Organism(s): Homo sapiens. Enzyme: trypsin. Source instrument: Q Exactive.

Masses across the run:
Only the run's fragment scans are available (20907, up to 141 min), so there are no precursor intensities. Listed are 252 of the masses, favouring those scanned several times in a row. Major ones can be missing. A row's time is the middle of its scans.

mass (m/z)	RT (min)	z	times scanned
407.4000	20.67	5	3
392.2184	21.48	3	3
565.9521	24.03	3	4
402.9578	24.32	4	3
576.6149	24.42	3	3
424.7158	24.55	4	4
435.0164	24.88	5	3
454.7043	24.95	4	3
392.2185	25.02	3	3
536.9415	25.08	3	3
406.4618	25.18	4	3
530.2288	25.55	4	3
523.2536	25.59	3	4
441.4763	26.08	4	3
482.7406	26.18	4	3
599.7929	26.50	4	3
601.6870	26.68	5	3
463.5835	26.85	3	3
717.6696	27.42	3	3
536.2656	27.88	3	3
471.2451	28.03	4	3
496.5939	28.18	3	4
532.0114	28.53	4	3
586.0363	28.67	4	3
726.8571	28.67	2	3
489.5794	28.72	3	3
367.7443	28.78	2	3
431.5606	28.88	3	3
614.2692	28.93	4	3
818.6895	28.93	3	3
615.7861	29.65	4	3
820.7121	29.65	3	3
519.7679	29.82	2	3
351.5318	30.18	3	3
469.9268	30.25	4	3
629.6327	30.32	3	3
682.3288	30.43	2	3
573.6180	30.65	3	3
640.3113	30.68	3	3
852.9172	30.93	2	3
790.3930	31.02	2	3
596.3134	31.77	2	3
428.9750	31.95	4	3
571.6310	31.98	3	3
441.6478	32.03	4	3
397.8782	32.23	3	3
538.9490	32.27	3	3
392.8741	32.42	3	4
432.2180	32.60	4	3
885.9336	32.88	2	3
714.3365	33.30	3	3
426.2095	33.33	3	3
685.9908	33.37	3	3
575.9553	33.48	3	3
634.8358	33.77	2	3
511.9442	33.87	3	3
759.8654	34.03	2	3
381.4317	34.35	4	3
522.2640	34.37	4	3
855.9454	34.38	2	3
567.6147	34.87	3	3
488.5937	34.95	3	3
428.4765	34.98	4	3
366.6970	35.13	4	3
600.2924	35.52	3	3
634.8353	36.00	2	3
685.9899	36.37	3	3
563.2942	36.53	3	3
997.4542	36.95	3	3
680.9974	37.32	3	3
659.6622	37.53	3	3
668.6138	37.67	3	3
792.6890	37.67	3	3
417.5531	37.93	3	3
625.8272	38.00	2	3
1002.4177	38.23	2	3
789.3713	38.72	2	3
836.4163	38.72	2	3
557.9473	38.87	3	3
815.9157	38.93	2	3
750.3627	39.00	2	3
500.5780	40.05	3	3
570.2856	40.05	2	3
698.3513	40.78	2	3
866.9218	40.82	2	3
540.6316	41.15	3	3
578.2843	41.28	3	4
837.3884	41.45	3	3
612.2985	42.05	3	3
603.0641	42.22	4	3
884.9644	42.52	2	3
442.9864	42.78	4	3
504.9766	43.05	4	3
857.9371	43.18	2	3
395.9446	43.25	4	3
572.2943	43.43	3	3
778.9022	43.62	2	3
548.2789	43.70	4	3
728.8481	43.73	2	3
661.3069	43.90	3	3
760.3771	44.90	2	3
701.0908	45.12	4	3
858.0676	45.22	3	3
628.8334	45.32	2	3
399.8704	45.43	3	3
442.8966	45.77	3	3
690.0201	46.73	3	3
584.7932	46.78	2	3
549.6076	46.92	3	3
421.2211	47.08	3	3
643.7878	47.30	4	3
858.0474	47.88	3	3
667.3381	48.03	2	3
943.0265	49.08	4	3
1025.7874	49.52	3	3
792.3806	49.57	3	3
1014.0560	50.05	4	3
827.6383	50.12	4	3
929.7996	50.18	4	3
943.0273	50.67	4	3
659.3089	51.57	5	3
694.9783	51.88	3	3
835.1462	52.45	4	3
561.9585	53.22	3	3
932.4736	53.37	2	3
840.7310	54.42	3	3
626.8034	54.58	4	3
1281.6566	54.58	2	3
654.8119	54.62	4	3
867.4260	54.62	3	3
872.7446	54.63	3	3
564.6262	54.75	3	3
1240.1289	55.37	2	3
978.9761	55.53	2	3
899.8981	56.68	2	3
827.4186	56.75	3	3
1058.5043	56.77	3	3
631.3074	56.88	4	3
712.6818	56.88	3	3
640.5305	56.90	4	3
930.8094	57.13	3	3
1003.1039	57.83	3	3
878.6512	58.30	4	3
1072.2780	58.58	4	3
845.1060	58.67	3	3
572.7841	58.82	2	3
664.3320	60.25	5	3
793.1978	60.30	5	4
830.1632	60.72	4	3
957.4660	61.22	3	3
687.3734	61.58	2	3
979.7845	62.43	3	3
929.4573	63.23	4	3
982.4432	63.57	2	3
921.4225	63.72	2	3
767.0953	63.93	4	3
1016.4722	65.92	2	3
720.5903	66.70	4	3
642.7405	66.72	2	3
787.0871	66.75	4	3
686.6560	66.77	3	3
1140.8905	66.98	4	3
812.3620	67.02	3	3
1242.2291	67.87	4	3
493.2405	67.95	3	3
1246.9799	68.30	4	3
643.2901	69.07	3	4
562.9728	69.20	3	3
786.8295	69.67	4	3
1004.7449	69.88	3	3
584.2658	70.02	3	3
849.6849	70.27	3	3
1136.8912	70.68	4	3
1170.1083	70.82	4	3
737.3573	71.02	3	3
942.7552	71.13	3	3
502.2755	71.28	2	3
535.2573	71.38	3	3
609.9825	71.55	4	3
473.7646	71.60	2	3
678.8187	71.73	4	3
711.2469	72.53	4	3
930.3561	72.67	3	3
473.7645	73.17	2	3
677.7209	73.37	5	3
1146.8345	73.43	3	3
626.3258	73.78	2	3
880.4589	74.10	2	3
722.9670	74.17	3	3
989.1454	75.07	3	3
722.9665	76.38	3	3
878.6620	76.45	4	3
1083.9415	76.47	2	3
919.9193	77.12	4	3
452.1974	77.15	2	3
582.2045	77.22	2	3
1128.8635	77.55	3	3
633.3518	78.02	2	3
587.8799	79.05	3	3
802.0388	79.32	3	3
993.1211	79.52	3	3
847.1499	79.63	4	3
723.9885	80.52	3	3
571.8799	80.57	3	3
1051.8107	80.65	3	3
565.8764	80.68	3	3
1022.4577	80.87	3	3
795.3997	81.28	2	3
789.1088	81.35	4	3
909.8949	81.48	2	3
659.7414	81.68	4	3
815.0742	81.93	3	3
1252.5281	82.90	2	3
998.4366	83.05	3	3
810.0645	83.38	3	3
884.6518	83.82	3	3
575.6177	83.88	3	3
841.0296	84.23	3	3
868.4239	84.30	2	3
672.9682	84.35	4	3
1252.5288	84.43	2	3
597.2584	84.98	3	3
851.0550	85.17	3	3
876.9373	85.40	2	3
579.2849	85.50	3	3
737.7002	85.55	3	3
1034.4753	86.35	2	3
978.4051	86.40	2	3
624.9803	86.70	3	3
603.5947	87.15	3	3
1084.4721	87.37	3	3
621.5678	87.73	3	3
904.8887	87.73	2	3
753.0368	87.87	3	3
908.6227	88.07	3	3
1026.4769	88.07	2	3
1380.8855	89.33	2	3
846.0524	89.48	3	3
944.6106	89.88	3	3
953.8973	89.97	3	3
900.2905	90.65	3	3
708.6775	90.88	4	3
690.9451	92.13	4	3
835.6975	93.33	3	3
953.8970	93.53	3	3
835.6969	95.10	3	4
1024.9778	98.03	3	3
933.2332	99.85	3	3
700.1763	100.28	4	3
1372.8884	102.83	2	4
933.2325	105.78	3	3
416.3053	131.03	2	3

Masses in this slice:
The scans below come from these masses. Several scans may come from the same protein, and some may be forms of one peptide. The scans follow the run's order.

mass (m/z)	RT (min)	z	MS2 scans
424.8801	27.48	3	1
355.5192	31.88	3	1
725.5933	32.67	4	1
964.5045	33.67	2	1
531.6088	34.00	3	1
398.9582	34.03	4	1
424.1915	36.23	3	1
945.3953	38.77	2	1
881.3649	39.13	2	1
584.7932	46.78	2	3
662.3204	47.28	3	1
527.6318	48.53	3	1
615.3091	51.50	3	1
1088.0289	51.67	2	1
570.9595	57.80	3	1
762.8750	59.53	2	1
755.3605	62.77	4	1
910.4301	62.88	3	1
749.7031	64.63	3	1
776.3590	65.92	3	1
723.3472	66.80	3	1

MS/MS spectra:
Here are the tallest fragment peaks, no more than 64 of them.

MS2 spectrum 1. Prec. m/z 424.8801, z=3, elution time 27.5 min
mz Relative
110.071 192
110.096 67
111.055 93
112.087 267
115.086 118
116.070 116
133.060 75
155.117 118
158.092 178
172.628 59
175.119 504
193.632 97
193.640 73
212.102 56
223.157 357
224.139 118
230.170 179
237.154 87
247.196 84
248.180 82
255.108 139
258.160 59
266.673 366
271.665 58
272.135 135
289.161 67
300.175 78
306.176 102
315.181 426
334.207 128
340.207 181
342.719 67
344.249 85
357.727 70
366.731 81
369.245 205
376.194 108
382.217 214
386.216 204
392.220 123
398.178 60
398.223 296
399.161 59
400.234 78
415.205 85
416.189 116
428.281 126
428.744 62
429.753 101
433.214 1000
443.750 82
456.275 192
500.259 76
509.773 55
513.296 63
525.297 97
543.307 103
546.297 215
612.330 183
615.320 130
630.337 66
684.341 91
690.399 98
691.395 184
Sequence: [+229.1629]-RSSS[+79.9663]LGSNR
Certainty: 0.70
Other possibilities: [+229.1629]-RSS[+79.9663]SLGSNR (0.25)
The site of the modification is ambiguous.
Peak assignments, assuming the first: 112.087 (imm(R-NH3)), 158.092 (y1-NH3), 175.119 (y1), 193.640 (b1++), 230.170 (tag ion), 237.154 (b2++), 271.665 (b3-H2O++), 272.135 (y2-NH3), 289.161 (y2), 315.181 (b4-H3PO4++), 376.194 (y3), 392.220 (p-H3PO4+++), 400.234 (b6-H3PO4++), 415.205 (y4-H2O), 416.189 (y4-NH3), 433.214 (y4), 443.750 (b7-H3PO4++), 456.275 (b2-NH3), 543.307 (b3-NH3), 546.297 (y5), 615.320 (y6-H3PO4)

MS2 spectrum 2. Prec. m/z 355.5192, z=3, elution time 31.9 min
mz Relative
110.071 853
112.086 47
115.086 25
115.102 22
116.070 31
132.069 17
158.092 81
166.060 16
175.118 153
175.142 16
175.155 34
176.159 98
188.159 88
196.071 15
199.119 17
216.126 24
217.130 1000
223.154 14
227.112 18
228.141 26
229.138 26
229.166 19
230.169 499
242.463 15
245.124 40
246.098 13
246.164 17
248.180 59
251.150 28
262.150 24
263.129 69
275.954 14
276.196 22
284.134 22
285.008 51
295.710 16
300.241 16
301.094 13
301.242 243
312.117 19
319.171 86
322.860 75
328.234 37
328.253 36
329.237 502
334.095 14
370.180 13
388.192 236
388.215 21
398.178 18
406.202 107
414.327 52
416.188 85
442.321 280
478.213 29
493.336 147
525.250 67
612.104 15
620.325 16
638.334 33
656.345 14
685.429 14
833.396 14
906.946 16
Sequence: [+229.1629]-VLHS[+79.9663]GSR
Certainty: 0.99
Other possibilities: n/a
Peak assignments: 110.071 (imm(H)), 112.086 (imm(R-NH3)), 158.092 (y1-NH3), 175.118 (y1), 223.154 (int LH-CO), 230.169 (tag ion), 245.124 (y2-NH3), 251.150 (int LH), 262.150 (y2), 263.129 (y5-H3PO4++), 301.242 (a1), 312.117 (y5++), 319.171 (y3), 322.860 (p-H3PO4+++), 329.237 (b1), 388.192 (y4-H3PO4), 414.327 (a2), 442.321 (b2), 525.250 (y5-H3PO4), 638.334 (y6-H3PO4)

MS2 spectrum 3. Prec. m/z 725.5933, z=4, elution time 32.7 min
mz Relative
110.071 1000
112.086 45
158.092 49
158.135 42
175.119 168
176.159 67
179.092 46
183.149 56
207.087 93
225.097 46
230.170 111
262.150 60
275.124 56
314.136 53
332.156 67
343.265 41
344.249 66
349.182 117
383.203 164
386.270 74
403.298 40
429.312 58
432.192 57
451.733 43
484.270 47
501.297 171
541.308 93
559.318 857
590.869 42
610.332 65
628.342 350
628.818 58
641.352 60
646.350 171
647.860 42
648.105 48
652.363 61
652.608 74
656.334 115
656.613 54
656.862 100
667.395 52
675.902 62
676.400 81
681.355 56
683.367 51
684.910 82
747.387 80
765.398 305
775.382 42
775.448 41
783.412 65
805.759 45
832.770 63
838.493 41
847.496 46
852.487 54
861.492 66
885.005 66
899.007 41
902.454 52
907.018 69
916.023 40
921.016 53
Sequence: [+229.1629]-RDK[+229.1629]PRS[+79.9663]TS[+79.9663]PAGQHHS[+79.9663]PISSR
Certainty: 0.65
Other possibilities: [+229.1629]-RDK[+229.1629]PRS[+79.9663]T[+79.9663]SPAGQHHS[+79.9663]PISSR (0.20); [+229.1629]-RDK[+229.1629]PRST[+79.9663]S[+79.9663]PAGQHHS[+79.9663]PISSR (0.15)
The site of the modification is ambiguous.
Peak assignments, assuming the first: 110.071 (imm(H)), 112.086 (imm(R-NH3)), 158.092 (y1-NH3), 175.119 (y1), 230.170 (tag ion), 262.150 (y2), 275.124 (int HH), 332.156 (y3-NH3), 349.182 (y3), 383.203 (y7-H3PO4++), 386.270 (b1), 432.192 (y7++), 451.733 (y8-H3PO4++), 484.270 (b2-NH3), 501.297 (b2), 541.308 (y5-H2O), 559.318 (y5), 590.869 (b6-H3PO4++), 628.342 (y6-H3PO4), 765.398 (y7-H3PO4), 902.454 (y8-H3PO4)

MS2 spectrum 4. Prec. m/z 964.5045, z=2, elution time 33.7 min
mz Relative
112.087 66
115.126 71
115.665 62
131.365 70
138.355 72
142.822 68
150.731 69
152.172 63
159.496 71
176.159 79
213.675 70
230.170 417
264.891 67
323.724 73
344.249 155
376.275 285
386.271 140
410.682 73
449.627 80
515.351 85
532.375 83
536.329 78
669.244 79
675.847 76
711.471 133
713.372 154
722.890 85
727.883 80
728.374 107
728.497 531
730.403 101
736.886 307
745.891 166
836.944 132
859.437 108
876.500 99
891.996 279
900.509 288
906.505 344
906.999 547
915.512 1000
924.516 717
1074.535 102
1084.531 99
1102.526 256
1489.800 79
Sequence: [+229.1629]-RNTEESSS[+79.9663]PVRK[+229.1629]
Certainty: 0.80
Other possibilities: [+229.1629]-RNTEES[+79.9663]SSPVRK[+229.1629] (0.10); [+229.1629]-RNTEESS[+79.9663]SPVRK[+229.1629] (0.05)
The site of the modification is ambiguous.
Peak assignments, assuming the first: 112.087 (imm(R-NH3)), 230.170 (tag ion), 376.275 (y1), 386.271 (b1), 515.351 (y2-NH3), 532.375 (y2), 711.471 (y4-NH3), 713.372 (b4-NH3), 727.883 (b11-H3PO4++), 728.497 (y4), 730.403 (b4), 859.437 (b5), 915.512 (p-H3PO4++), 1102.526 (b8-H3PO4)

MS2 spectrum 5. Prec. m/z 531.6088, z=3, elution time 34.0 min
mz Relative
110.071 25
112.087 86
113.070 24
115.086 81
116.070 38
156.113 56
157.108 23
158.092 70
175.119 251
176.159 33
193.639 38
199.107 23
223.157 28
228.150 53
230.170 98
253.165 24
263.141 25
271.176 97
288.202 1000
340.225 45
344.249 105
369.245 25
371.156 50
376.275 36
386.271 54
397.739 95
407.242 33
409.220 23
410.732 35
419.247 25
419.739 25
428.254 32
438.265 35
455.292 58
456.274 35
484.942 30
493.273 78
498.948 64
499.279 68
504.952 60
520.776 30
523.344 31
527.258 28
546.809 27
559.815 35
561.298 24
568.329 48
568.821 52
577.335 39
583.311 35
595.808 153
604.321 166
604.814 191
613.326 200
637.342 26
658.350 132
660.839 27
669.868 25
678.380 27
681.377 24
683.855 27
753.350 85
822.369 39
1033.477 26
Sequence: [+229.1629]-RS[+79.9663]PERPTGDLR
Certainty: 0.99
Other possibilities: n/a
Peak assignments: 112.087 (imm(R-NH3)), 157.108 (y1-H2O), 158.092 (y1-NH3), 175.119 (y1), 193.639 (b1++), 199.107 (int PT), 228.150 (b2-H3PO4++), 230.170 (tag ion), 271.176 (y2-NH3), 288.202 (y2), 371.156 (int PTGD), 386.271 (b1), 419.247 (b5-H3PO4++), 455.292 (b2-H3PO4), 498.948 (p-H3PO4+++), 499.279 (p-H3PO4+++ isotope), 520.776 (y9++), 546.809 (b8-H3PO4++), 561.298 (y5), 604.321 (b9-H3PO4++), 658.350 (y6)

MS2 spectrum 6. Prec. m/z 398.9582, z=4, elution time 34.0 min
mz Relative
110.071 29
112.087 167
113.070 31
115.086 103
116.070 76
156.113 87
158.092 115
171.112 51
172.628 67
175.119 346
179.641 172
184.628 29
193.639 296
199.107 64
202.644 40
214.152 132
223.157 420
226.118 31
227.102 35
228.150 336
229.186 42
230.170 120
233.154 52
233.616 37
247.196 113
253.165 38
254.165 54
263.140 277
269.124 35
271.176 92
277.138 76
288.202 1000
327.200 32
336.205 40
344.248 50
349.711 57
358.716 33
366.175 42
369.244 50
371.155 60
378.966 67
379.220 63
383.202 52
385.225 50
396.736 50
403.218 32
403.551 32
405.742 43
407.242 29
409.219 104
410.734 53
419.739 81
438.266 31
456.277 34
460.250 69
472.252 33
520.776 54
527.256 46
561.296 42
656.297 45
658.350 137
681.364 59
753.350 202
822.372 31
The same neutral mass as scan 5, at another charge and at about the same time. Shared peaks include that scan's b1++, y1, y2, y5, y6 and y9++.
Sequence: [+229.1629]-RS[+79.9663]PERPTGDLR
Certainty: 0.99
Other possibilities: n/a
Peak assignments: 112.087 (imm(R-NH3)), 158.092 (y1-NH3), 171.112 (int PT-CO), 175.119 (y1), 193.639 (b1++), 199.107 (int PT), 227.102 (int PE), 228.150 (b2-H3PO4++), 230.170 (tag ion), 271.176 (y2-NH3), 277.138 (b2++), 288.202 (y2), 371.155 (int PTGD), 383.202 (int PER), 460.250 (y4), 472.252 (y8++), 520.776 (y9++), 561.296 (y5), 658.350 (y6)

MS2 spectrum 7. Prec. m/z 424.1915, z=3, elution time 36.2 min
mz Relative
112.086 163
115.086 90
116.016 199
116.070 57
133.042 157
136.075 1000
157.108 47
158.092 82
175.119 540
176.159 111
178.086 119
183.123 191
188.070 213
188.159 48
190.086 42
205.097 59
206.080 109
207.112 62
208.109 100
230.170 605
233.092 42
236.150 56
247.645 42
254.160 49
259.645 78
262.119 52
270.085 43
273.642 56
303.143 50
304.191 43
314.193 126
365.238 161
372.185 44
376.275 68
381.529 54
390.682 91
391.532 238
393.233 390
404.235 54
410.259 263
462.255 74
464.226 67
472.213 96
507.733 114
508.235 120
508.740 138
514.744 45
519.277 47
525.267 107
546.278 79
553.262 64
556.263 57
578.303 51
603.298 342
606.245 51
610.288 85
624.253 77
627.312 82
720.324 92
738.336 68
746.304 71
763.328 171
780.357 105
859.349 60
Sequence: [+229.1629]-YC[+57.0215]GS[+79.9663]YRR
Certainty: 0.90
Other possibilities: n/a
Peak assignments: 112.086 (imm(R-NH3)), 133.042 (imm(C(cam))), 136.075 (imm(Y)), 157.108 (y1-H2O), 158.092 (y1-NH3), 175.119 (y1), 230.170 (tag ion), 247.645 (y3++), 314.193 (y2-NH3), 365.238 (a1), 390.682 (y6-H3PO4++), 391.532 (p-H3PO4+++), 393.233 (b1), 525.267 (a2), 553.262 (b2), 610.288 (b3), 780.357 (y6-H3PO4)

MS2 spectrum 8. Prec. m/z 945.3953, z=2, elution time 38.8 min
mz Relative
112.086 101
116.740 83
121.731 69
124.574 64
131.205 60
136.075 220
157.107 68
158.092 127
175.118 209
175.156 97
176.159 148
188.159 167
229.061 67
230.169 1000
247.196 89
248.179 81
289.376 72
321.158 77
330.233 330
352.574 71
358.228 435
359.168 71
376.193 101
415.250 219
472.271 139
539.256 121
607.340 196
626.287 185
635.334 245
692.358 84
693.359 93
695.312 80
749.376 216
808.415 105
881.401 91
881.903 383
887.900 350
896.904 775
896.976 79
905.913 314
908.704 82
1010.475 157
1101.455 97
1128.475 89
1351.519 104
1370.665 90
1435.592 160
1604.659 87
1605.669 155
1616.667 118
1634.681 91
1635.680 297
Sequence: [+229.1629]-QGGYGGSSSSS[+79.9663]SYGSGR
Certainty: 0.85
Other possibilities: [+229.1629]-QGGYGGSSSS[+79.9663]SSYGSGR (0.05)
The site of the modification is ambiguous.
Peak assignments, assuming the first: 112.086 (imm(R-NH3)), 136.075 (imm(Y)), 157.107 (y1-H2O), 158.092 (y1-NH3), 175.118 (y1), 230.169 (tag ion), 330.233 (a1), 358.228 (b1), 359.168 (y4-NH3), 376.193 (y4), 415.250 (b2), 472.271 (b3), 539.256 (y5), 607.340 (a4), 626.287 (y6), 635.334 (b4), 692.358 (b5), 695.312 (y7-H3PO4), 749.376 (b6), 1010.475 (b9)

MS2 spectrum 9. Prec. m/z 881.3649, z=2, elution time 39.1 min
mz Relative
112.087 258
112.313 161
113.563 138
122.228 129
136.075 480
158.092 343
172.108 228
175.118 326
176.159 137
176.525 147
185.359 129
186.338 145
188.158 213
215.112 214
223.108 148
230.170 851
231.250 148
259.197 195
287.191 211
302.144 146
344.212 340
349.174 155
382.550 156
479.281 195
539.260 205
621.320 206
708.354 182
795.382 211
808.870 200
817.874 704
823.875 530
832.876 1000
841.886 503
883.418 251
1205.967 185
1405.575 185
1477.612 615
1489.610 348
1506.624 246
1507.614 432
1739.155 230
Sequence: [+229.1629]-GGYGGSSSSSS[+79.9663]YGSGR
Certainty: 0.30
Other possibilities: [+229.1629]-GGYGGSSSS[+79.9663]SSYGSGR (0.25); [+229.1629]-GGYGGSSSSS[+79.9663]SYGSGR (0.15); [+229.1629]-GGYGGSSS[+79.9663]SSSYGSGR (0.15); something unlisted (0.15)
The site of the modification is ambiguous.
Peak assignments, assuming the first: 112.087 (imm(R-NH3)), 136.075 (imm(Y)), 158.092 (y1-NH3), 175.118 (y1), 215.112 (y2-NH3), 230.170 (tag ion), 259.197 (a1), 287.191 (b1), 302.144 (y3-NH3), 344.212 (b2), 479.281 (a3), 539.260 (y5), 621.320 (b5), 708.354 (b6), 795.382 (b7)

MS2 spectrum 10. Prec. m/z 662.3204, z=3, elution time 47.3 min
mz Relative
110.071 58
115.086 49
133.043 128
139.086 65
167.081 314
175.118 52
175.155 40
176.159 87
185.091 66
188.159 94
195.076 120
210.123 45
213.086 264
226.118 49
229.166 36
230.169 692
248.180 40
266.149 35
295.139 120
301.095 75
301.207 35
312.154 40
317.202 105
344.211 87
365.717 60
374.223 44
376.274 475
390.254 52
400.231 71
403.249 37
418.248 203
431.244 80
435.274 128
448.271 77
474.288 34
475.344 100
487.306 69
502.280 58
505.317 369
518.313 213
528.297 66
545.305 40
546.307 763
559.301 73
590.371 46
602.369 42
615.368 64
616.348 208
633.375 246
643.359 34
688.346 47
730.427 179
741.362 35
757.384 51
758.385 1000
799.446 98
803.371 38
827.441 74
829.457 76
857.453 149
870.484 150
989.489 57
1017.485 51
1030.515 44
Sequence: [+229.1629]-STQPDVC[+57.0215]AS[+79.9663]PQEK[+229.1629]
Certainty: 0.99
Other possibilities: n/a
Peak assignments: 133.043 (imm(C(cam))), 185.091 (int PD-CO), 213.086 (int PD), 226.118 (int QP), 230.169 (tag ion), 312.154 (int PDV), 317.202 (b1), 365.717 (y4++), 376.274 (y1), 390.254 (a2), 400.231 (y5-H3PO4++), 418.248 (b2), 487.306 (y2-H2O), 505.317 (y2), 518.313 (a3), 528.297 (b3-H2O), 546.307 (b3), 615.368 (y3-H2O), 616.348 (y3-NH3), 633.375 (y3), 643.359 (b4), 730.427 (y4), 741.362 (b5-NH3), 758.385 (b5), 799.446 (y5-H3PO4), 829.457 (a6), 857.453 (b6), 870.484 (y6-H3PO4), 989.489 (a7), 1017.485 (b7), 1030.515 (y7-H3PO4)

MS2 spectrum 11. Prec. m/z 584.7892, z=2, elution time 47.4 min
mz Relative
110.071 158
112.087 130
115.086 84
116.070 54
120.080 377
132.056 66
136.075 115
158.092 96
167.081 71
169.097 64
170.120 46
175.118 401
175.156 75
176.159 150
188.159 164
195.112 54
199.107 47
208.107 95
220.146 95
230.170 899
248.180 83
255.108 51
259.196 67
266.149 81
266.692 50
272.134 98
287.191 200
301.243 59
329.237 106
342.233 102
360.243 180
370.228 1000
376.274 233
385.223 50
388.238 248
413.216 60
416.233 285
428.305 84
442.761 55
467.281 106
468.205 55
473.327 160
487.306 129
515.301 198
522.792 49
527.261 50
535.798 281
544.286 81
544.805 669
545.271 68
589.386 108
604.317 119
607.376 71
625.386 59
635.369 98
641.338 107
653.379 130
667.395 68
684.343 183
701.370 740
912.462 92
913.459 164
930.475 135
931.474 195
Sequence: [+229.1629]-GT[+79.9663]PPAFNR
Certainty: 0.99
Other possibilities: n/a
Peak assignments: 112.087 (imm(R-NH3)), 120.080 (imm(F)), 158.092 (y1-NH3), 175.118 (y1), 230.170 (tag ion), 259.196 (a1), 266.149 (int PPA), 272.134 (y2-NH3), 287.191 (b1), 370.228 (b2-H3PO4), 413.216 (int PPAF), 467.281 (b3-H3PO4), 468.205 (b2), 527.261 (int PPAFN), 535.798 (p-H3PO4++), 604.317 (y5), 635.369 (b5-H3PO4), 684.343 (y6-NH3), 701.370 (y6)

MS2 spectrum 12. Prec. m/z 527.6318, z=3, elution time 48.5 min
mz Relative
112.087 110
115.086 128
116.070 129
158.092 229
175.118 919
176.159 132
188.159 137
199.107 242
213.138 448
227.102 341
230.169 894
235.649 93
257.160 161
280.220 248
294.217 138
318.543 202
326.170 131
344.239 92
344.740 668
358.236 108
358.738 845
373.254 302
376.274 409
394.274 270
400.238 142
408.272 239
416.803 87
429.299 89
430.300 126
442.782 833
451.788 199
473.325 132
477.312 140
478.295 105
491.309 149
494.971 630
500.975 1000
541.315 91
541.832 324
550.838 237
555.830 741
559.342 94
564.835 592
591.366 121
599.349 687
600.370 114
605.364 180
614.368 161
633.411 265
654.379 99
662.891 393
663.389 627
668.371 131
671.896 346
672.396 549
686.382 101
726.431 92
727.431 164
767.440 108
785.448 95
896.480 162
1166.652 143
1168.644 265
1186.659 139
Sequence: [+229.1629]-K[+229.1629]EVS[+79.9663]PEVVR
Certainty: 0.99
Other possibilities: n/a
Peak assignments: 112.087 (imm(R-NH3)), 158.092 (y1-NH3), 175.118 (y1), 230.169 (tag ion), 257.160 (y2-NH3), 294.217 (b1++), 326.170 (int PEV), 358.738 (b2++), 373.254 (y3), 408.272 (b3++), 442.782 (b4-H3PO4++), 491.309 (b5-H3PO4++), 494.971 (p-H3PO4+++), 555.830 (b6-H3PO4++), 599.349 (y5), 605.364 (b7-H3PO4++), 668.371 (y6-H3PO4), 767.440 (y7-H3PO4), 896.480 (y8-H3PO4)

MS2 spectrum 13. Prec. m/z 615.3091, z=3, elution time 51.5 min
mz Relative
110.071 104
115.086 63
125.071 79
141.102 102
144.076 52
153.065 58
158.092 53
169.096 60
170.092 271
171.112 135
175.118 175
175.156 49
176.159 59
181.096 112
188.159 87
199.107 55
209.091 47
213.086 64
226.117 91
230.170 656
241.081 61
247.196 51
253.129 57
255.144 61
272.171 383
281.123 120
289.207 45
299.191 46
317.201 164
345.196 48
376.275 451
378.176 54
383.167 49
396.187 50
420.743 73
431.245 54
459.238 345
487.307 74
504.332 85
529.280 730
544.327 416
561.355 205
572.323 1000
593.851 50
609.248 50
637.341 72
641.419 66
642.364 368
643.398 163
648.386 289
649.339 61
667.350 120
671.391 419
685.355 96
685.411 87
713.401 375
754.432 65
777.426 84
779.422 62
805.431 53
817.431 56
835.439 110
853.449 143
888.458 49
Sequence: [+229.1629]-SPDLAPT[+79.9663]PAPQSTPR
Certainty: 0.80
Other possibilities: [+229.1629]-SPDLAPTPAPQST[+79.9663]PR (0.15)
The site of the modification is ambiguous.
Peak assignments, assuming the first: 158.092 (y1-NH3), 175.118 (y1), 230.170 (tag ion), 255.144 (y2-NH3), 272.171 (y2), 289.207 (a1), 317.201 (b1), 529.280 (b3), 642.364 (b4), 667.350 (y6-H2O), 685.355 (y6), 713.401 (b5), 835.439 (y8-H2O), 853.449 (y8)

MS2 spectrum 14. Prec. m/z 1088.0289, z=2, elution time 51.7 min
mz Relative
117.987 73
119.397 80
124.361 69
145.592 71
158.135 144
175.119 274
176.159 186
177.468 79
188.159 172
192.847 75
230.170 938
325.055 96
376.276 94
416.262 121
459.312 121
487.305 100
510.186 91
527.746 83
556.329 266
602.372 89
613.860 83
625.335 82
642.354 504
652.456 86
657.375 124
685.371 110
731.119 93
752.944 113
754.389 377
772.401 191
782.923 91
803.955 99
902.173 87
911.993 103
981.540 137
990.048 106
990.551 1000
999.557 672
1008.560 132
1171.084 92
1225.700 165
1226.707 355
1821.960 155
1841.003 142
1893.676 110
Sequence: [+42.0106]-SK[+229.1629]S[+79.9663]ES[+79.9663]PK[+229.1629]EPEQLR
Certainty: 0.95
Other possibilities: n/a
Peak assignments: 175.119 (y1), 230.170 (tag ion), 416.262 (y3), 459.312 (a2), 487.305 (b2), 556.329 (b3-H3PO4), 625.335 (y5-NH3), 642.354 (y5), 685.371 (b4-H3PO4), 1225.700 (y8)

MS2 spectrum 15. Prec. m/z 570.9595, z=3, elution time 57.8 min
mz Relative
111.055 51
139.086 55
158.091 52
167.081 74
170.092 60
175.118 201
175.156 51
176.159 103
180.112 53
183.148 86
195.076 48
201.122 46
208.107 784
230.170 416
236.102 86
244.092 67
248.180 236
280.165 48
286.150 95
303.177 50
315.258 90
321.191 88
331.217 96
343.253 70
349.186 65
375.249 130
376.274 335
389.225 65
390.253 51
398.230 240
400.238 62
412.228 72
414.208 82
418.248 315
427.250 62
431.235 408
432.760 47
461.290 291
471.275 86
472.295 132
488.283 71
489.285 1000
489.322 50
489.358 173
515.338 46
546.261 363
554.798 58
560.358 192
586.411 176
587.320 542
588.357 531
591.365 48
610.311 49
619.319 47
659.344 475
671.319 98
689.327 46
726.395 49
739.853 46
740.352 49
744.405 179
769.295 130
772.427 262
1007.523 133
Sequence: [+229.1629]-TSAVSS[+79.9663]PLLDQQR
Certainty: 0.85
Other possibilities: [+229.1629]-TSAVS[+79.9663]SPLLDQQR (0.15)
The site of the modification is ambiguous.
Peak assignments, assuming the first: 158.091 (y1-NH3), 175.118 (y1), 230.170 (tag ion), 244.092 (int DQ), 286.150 (y2-NH3), 303.177 (y2), 331.217 (b1), 390.253 (a2), 400.238 (b2-H2O), 414.208 (y3-NH3), 418.248 (b2), 431.235 (y3), 461.290 (a3), 471.275 (b3-H2O), 489.285 (b3), 546.261 (y4), 560.358 (a4), 588.357 (b4), 659.344 (y5), 744.405 (b6-H3PO4), 772.427 (y6)

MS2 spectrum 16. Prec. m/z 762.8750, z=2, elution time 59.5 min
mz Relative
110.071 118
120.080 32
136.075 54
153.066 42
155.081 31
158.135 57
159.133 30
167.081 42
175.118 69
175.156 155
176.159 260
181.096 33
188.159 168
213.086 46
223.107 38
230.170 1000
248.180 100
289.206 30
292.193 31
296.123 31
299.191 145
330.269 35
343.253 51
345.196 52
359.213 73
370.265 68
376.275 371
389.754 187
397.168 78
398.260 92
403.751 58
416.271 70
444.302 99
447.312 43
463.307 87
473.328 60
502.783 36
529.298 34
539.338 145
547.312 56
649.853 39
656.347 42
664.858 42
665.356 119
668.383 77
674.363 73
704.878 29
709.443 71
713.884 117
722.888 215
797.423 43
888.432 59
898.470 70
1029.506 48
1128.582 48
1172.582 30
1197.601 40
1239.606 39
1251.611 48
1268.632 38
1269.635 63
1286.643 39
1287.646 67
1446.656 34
Sequence: [+229.1629]-S[+79.9663]VMTEEYK[+229.1629]
Certainty: 0.99
Other possibilities: n/a
Peak assignments: 136.075 (imm(Y)), 230.170 (tag ion), 376.275 (y1), 397.168 (b1), 398.260 (b2-H3PO4), 529.298 (b3-H3PO4), 539.338 (y2), 668.383 (y3), 713.884 (p-H3PO4++), 797.423 (y4), 888.432 (b6-H3PO4), 898.470 (y5), 1029.506 (y6), 1128.582 (y7)

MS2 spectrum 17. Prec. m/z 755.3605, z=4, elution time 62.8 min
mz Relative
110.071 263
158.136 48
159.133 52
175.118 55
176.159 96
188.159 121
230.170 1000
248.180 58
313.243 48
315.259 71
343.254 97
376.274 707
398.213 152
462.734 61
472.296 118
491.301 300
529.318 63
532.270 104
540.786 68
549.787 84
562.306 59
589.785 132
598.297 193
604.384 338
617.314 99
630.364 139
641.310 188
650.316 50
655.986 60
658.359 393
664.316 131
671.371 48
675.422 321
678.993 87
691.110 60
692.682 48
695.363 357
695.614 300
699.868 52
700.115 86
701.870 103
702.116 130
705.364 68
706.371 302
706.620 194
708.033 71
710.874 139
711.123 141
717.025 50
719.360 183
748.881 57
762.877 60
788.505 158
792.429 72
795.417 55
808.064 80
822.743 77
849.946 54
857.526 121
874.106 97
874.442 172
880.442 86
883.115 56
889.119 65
Sequence: [+229.1629]-LEGEHERDLESTS[+79.9663]RDS[+79.9663]LALDK[+229.1629]
Certainty: 0.55
Other possibilities: [+229.1629]-LEGEHERDLEST[+79.9663]SRDS[+79.9663]LALDK[+229.1629] (0.30); [+229.1629]-LEGEHERDLEST[+79.9663]S[+79.9663]RDSLALDK[+229.1629] (0.05)
The site of the modification is ambiguous.
Peak assignments, assuming the first: 110.071 (imm(H)), 230.170 (tag ion), 315.259 (a1), 343.254 (b1), 376.274 (y1), 398.213 (b5++), 462.734 (b6++), 472.296 (b2), 491.301 (y2), 529.318 (b3), 532.270 (b7-NH3++), 540.786 (b7++), 589.785 (b8-NH3++), 598.297 (b8++), 604.384 (y3), 630.364 (a4), 658.359 (b4), 675.422 (y4), 719.360 (b10++), 762.877 (b11++), 788.505 (y5), 795.417 (b5), 857.526 (y6-H3PO4)

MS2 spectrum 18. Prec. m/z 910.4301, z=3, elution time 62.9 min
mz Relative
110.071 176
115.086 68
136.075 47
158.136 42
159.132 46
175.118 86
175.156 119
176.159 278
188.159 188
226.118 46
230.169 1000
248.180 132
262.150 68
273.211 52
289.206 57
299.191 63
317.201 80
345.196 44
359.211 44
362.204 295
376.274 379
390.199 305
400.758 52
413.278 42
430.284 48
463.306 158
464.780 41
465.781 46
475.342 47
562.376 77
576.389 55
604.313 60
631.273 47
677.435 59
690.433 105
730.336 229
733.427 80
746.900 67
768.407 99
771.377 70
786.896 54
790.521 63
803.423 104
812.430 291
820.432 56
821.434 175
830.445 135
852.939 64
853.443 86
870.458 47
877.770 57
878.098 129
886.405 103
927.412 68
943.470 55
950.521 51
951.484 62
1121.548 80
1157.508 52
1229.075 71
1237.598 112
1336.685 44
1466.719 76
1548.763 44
Sequence: [+229.1629]-C[+57.0215]PQDQS[+79.9663]PDRVGTEMEQVSK[+229.1629]
Certainty: 0.98
Other possibilities: n/a
Peak assignments: 230.169 (tag ion), 362.204 (a1), 376.274 (y1), 390.199 (b1), 463.306 (y2), 562.376 (y3), 690.433 (y4), 730.336 (b4), 746.900 (y11++), 852.939 (y13++), 853.443 (y13++ isotope), 877.770 (p-H3PO4+++), 878.098 (p-H3PO4+++ isotope), 927.412 (b6-H3PO4), 950.521 (y6), 951.484 (y15-H3PO4++), 1121.548 (y18-H3PO4++), 1336.685 (y10)

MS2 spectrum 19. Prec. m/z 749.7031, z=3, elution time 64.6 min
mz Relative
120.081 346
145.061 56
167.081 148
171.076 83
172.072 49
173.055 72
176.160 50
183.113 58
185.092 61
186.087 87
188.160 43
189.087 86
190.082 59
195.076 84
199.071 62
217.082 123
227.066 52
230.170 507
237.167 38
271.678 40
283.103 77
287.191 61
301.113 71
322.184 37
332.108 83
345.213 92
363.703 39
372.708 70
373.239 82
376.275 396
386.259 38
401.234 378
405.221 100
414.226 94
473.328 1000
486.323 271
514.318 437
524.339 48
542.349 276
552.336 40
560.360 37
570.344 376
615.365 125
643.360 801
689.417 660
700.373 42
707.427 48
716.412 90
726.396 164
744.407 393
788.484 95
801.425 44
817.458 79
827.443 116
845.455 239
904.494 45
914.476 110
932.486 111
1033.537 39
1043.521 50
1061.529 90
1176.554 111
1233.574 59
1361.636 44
Sequence: [+229.1629]-GNIETTSEDGQVFS[+79.9663]PK[+229.1629]
Certainty: 0.99
Other possibilities: n/a
Peak assignments: 120.081 (imm(F)), 145.061 (int DG-CO), 171.076 (int TS-H2O), 173.055 (int DG), 186.087 (int GQ), 189.087 (int TS), 199.071 (int SE-H2O), 217.082 (int SE), 230.170 (tag ion), 237.167 (y2++), 271.678 (y3-H3PO4++), 287.191 (b1), 301.113 (int DGQ), 332.108 (int SED), 345.213 (y4-H3PO4++), 373.239 (a2), 376.275 (y1), 401.234 (b2), 473.328 (y2), 486.323 (a3), 514.318 (b3), 542.349 (y3-H3PO4), 615.365 (a4), 643.360 (b4), 689.417 (y4-H3PO4), 716.412 (a5), 726.396 (b5-H2O), 744.407 (b5), 788.484 (y5-H3PO4), 817.458 (a6), 827.443 (b6-H2O), 845.455 (b6), 904.494 (a7), 914.476 (b7-H2O), 932.486 (b7), 1033.537 (a8), 1043.521 (b8-H2O), 1061.529 (b8), 1176.554 (b9), 1233.574 (b10), 1361.636 (b11)

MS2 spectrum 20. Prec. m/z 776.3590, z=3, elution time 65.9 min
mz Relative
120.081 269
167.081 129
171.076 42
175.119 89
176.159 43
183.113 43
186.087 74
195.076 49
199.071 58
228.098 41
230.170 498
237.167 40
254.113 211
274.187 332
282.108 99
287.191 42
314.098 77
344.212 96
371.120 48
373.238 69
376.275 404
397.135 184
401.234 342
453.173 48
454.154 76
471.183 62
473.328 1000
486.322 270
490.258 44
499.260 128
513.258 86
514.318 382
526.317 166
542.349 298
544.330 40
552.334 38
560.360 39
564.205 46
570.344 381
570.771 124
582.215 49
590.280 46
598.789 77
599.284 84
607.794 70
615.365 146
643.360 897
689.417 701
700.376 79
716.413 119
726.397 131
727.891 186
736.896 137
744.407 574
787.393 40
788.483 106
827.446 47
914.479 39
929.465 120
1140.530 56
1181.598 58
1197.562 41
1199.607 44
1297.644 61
Relative to scan 19, the neutral mass is about 79.97 Da heavier. Recurring here: that scan's b1, b2, b3, b4, b5, y1, y2 and y2++.
Sequence: [+229.1629]-GNIETTS[+79.9663]EDGQVFS[+79.9663]PK[+229.1629]
Certainty: 0.70
Other possibilities: [+229.1629]-GNIETT[+79.9663]SEDGQVFS[+79.9663]PK[+229.1629] (0.25)
The site of the modification is ambiguous.
Peak assignments, assuming the first: 120.081 (imm(F)), 186.087 (int GQ), 230.170 (tag ion), 237.167 (y2++), 287.191 (b1), 373.238 (a2), 376.275 (y1), 401.234 (b2), 473.328 (y2), 486.322 (a3), 514.318 (b3), 542.349 (y3-H3PO4), 615.365 (a4), 643.360 (b4), 689.417 (y4-H3PO4), 716.413 (a5), 726.397 (b5-H2O), 744.407 (b5), 787.393 (y4), 788.483 (y5-H3PO4), 827.446 (b6-H2O), 914.479 (b7-H3PO4)

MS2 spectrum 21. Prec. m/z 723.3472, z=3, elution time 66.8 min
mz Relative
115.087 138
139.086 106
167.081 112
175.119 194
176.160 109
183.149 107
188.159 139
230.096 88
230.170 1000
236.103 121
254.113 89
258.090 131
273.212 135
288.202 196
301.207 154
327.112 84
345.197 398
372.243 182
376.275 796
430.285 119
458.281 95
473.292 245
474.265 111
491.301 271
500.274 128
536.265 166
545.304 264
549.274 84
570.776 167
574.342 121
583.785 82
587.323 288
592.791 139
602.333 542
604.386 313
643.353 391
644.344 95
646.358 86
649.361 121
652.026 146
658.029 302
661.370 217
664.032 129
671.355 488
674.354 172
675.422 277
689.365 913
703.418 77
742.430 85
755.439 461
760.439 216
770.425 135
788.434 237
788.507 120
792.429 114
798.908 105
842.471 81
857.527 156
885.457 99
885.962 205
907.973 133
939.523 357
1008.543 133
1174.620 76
Sequence: [+229.1629]-DLESTS[+79.9663]RDS[+79.9663]LALDK[+229.1629]
Certainty: 0.45
Other possibilities: [+229.1629]-DLEST[+79.9663]SRDS[+79.9663]LALDK[+229.1629] (0.35); [+229.1629]-DLEST[+79.9663]S[+79.9663]RDSLALDK[+229.1629] (0.10)
The site of the modification is ambiguous.
Peak assignments, assuming the first: 230.170 (tag ion), 345.197 (b1), 376.275 (y1), 430.285 (a2), 458.281 (b2), 473.292 (y2-H2O), 491.301 (y2), 587.323 (b3), 604.386 (y3), 646.358 (a4), 674.354 (b4), 675.422 (y4), 788.507 (y5), 857.527 (y6-H3PO4)

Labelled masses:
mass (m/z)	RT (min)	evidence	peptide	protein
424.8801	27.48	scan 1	[+229.1629]-RSSS[+79.9663]LGSNR (site uncertain)	ZC3H13
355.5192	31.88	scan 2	[+229.1629]-VLHS[+79.9663]GSR	ZC3H13
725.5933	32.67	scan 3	[+229.1629]-RDK[+229.1629]PRS[+79.9663]TS[+79.9663]PAGQHHS[+79.9663]PISSR (site uncertain)	ZC3H13
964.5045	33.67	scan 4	[+229.1629]-RNTEESSS[+79.9663]PVRK[+229.1629] (site uncertain)	ZC3H13
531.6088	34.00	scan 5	[+229.1629]-RS[+79.9663]PERPTGDLR	ZC3H13
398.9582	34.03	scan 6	[+229.1629]-RS[+79.9663]PERPTGDLR	ZC3H13
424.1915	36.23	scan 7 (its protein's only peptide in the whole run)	[+229.1629]-YC[+57.0215]GS[+79.9663]YRR	CLK2 (rests on one peptide)
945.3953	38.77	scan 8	[+229.1629]-QGGYGGSSSSS[+79.9663]SYGSGR (site uncertain)	HNRNPA1 (or a close relative)
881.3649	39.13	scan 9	[+229.1629]-GGYGGSSSSSS[+79.9663]YGSGR (site uncertain)	HNRNPA1 (or a close relative)
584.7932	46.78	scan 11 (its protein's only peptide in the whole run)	[+229.1629]-GT[+79.9663]PPAFNR	NONO (rests on one peptide)
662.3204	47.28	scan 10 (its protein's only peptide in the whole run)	[+229.1629]-STQPDVC[+57.0215]AS[+79.9663]PQEK[+229.1629]	GON4L (or a close relative) (rests on one peptide)
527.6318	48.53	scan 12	[+229.1629]-K[+229.1629]EVS[+79.9663]PEVVR	ZC3H13
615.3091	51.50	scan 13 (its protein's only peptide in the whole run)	[+229.1629]-SPDLAPT[+79.9663]PAPQSTPR (site uncertain)	EIF2A (rests on one peptide)
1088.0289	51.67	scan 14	[+42.0106]-SK[+229.1629]S[+79.9663]ES[+79.9663]PK[+229.1629]EPEQLR	HNRNPA1 (or a close relative)
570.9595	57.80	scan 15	[+229.1629]-TSAVSS[+79.9663]PLLDQQR (site uncertain)	ZC3H13
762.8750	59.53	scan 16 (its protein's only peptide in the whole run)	[+229.1629]-S[+79.9663]VMTEEYK[+229.1629]	FUBP1 (rests on one peptide)
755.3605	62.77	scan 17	[+229.1629]-LEGEHERDLESTS[+79.9663]RDS[+79.9663]LALDK[+229.1629] (site uncertain)	ZC3H13
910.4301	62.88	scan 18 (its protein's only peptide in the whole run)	[+229.1629]-C[+57.0215]PQDQS[+79.9663]PDRVGTEMEQVSK[+229.1629]	GZF1 (rests on one peptide)
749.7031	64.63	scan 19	[+229.1629]-GNIETTSEDGQVFS[+79.9663]PK[+229.1629]	ZC3H13
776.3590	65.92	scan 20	[+229.1629]-GNIETTS[+79.9663]EDGQVFS[+79.9663]PK[+229.1629] (site uncertain)	ZC3H13
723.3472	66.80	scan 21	[+229.1629]-DLESTS[+79.9663]RDS[+79.9663]LALDK[+229.1629] (site uncertain)	ZC3H13

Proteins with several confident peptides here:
- Scans 1, 2, 3, 4, 5, 6, 12, 15, 17, 19, 20 and 21: 10 peptides of Zinc finger CCCH domain-containing protein 13 (ZC3H13, Q5T200). These scans cover residues 76-86, 103-114, 195-203, 237-249, 311-330, 980-995, 1188-1196, 1227-1233 and 1394-1414 of its 1668 residues.
- Scans 8, 9 and 14: 3 peptides of Heterogeneous nuclear ribonucleoprotein A1 (HNRNPA1, P09651). These scans cover residues 2-14 and 354-370 of its 372 residues. Each could also come from a close relative.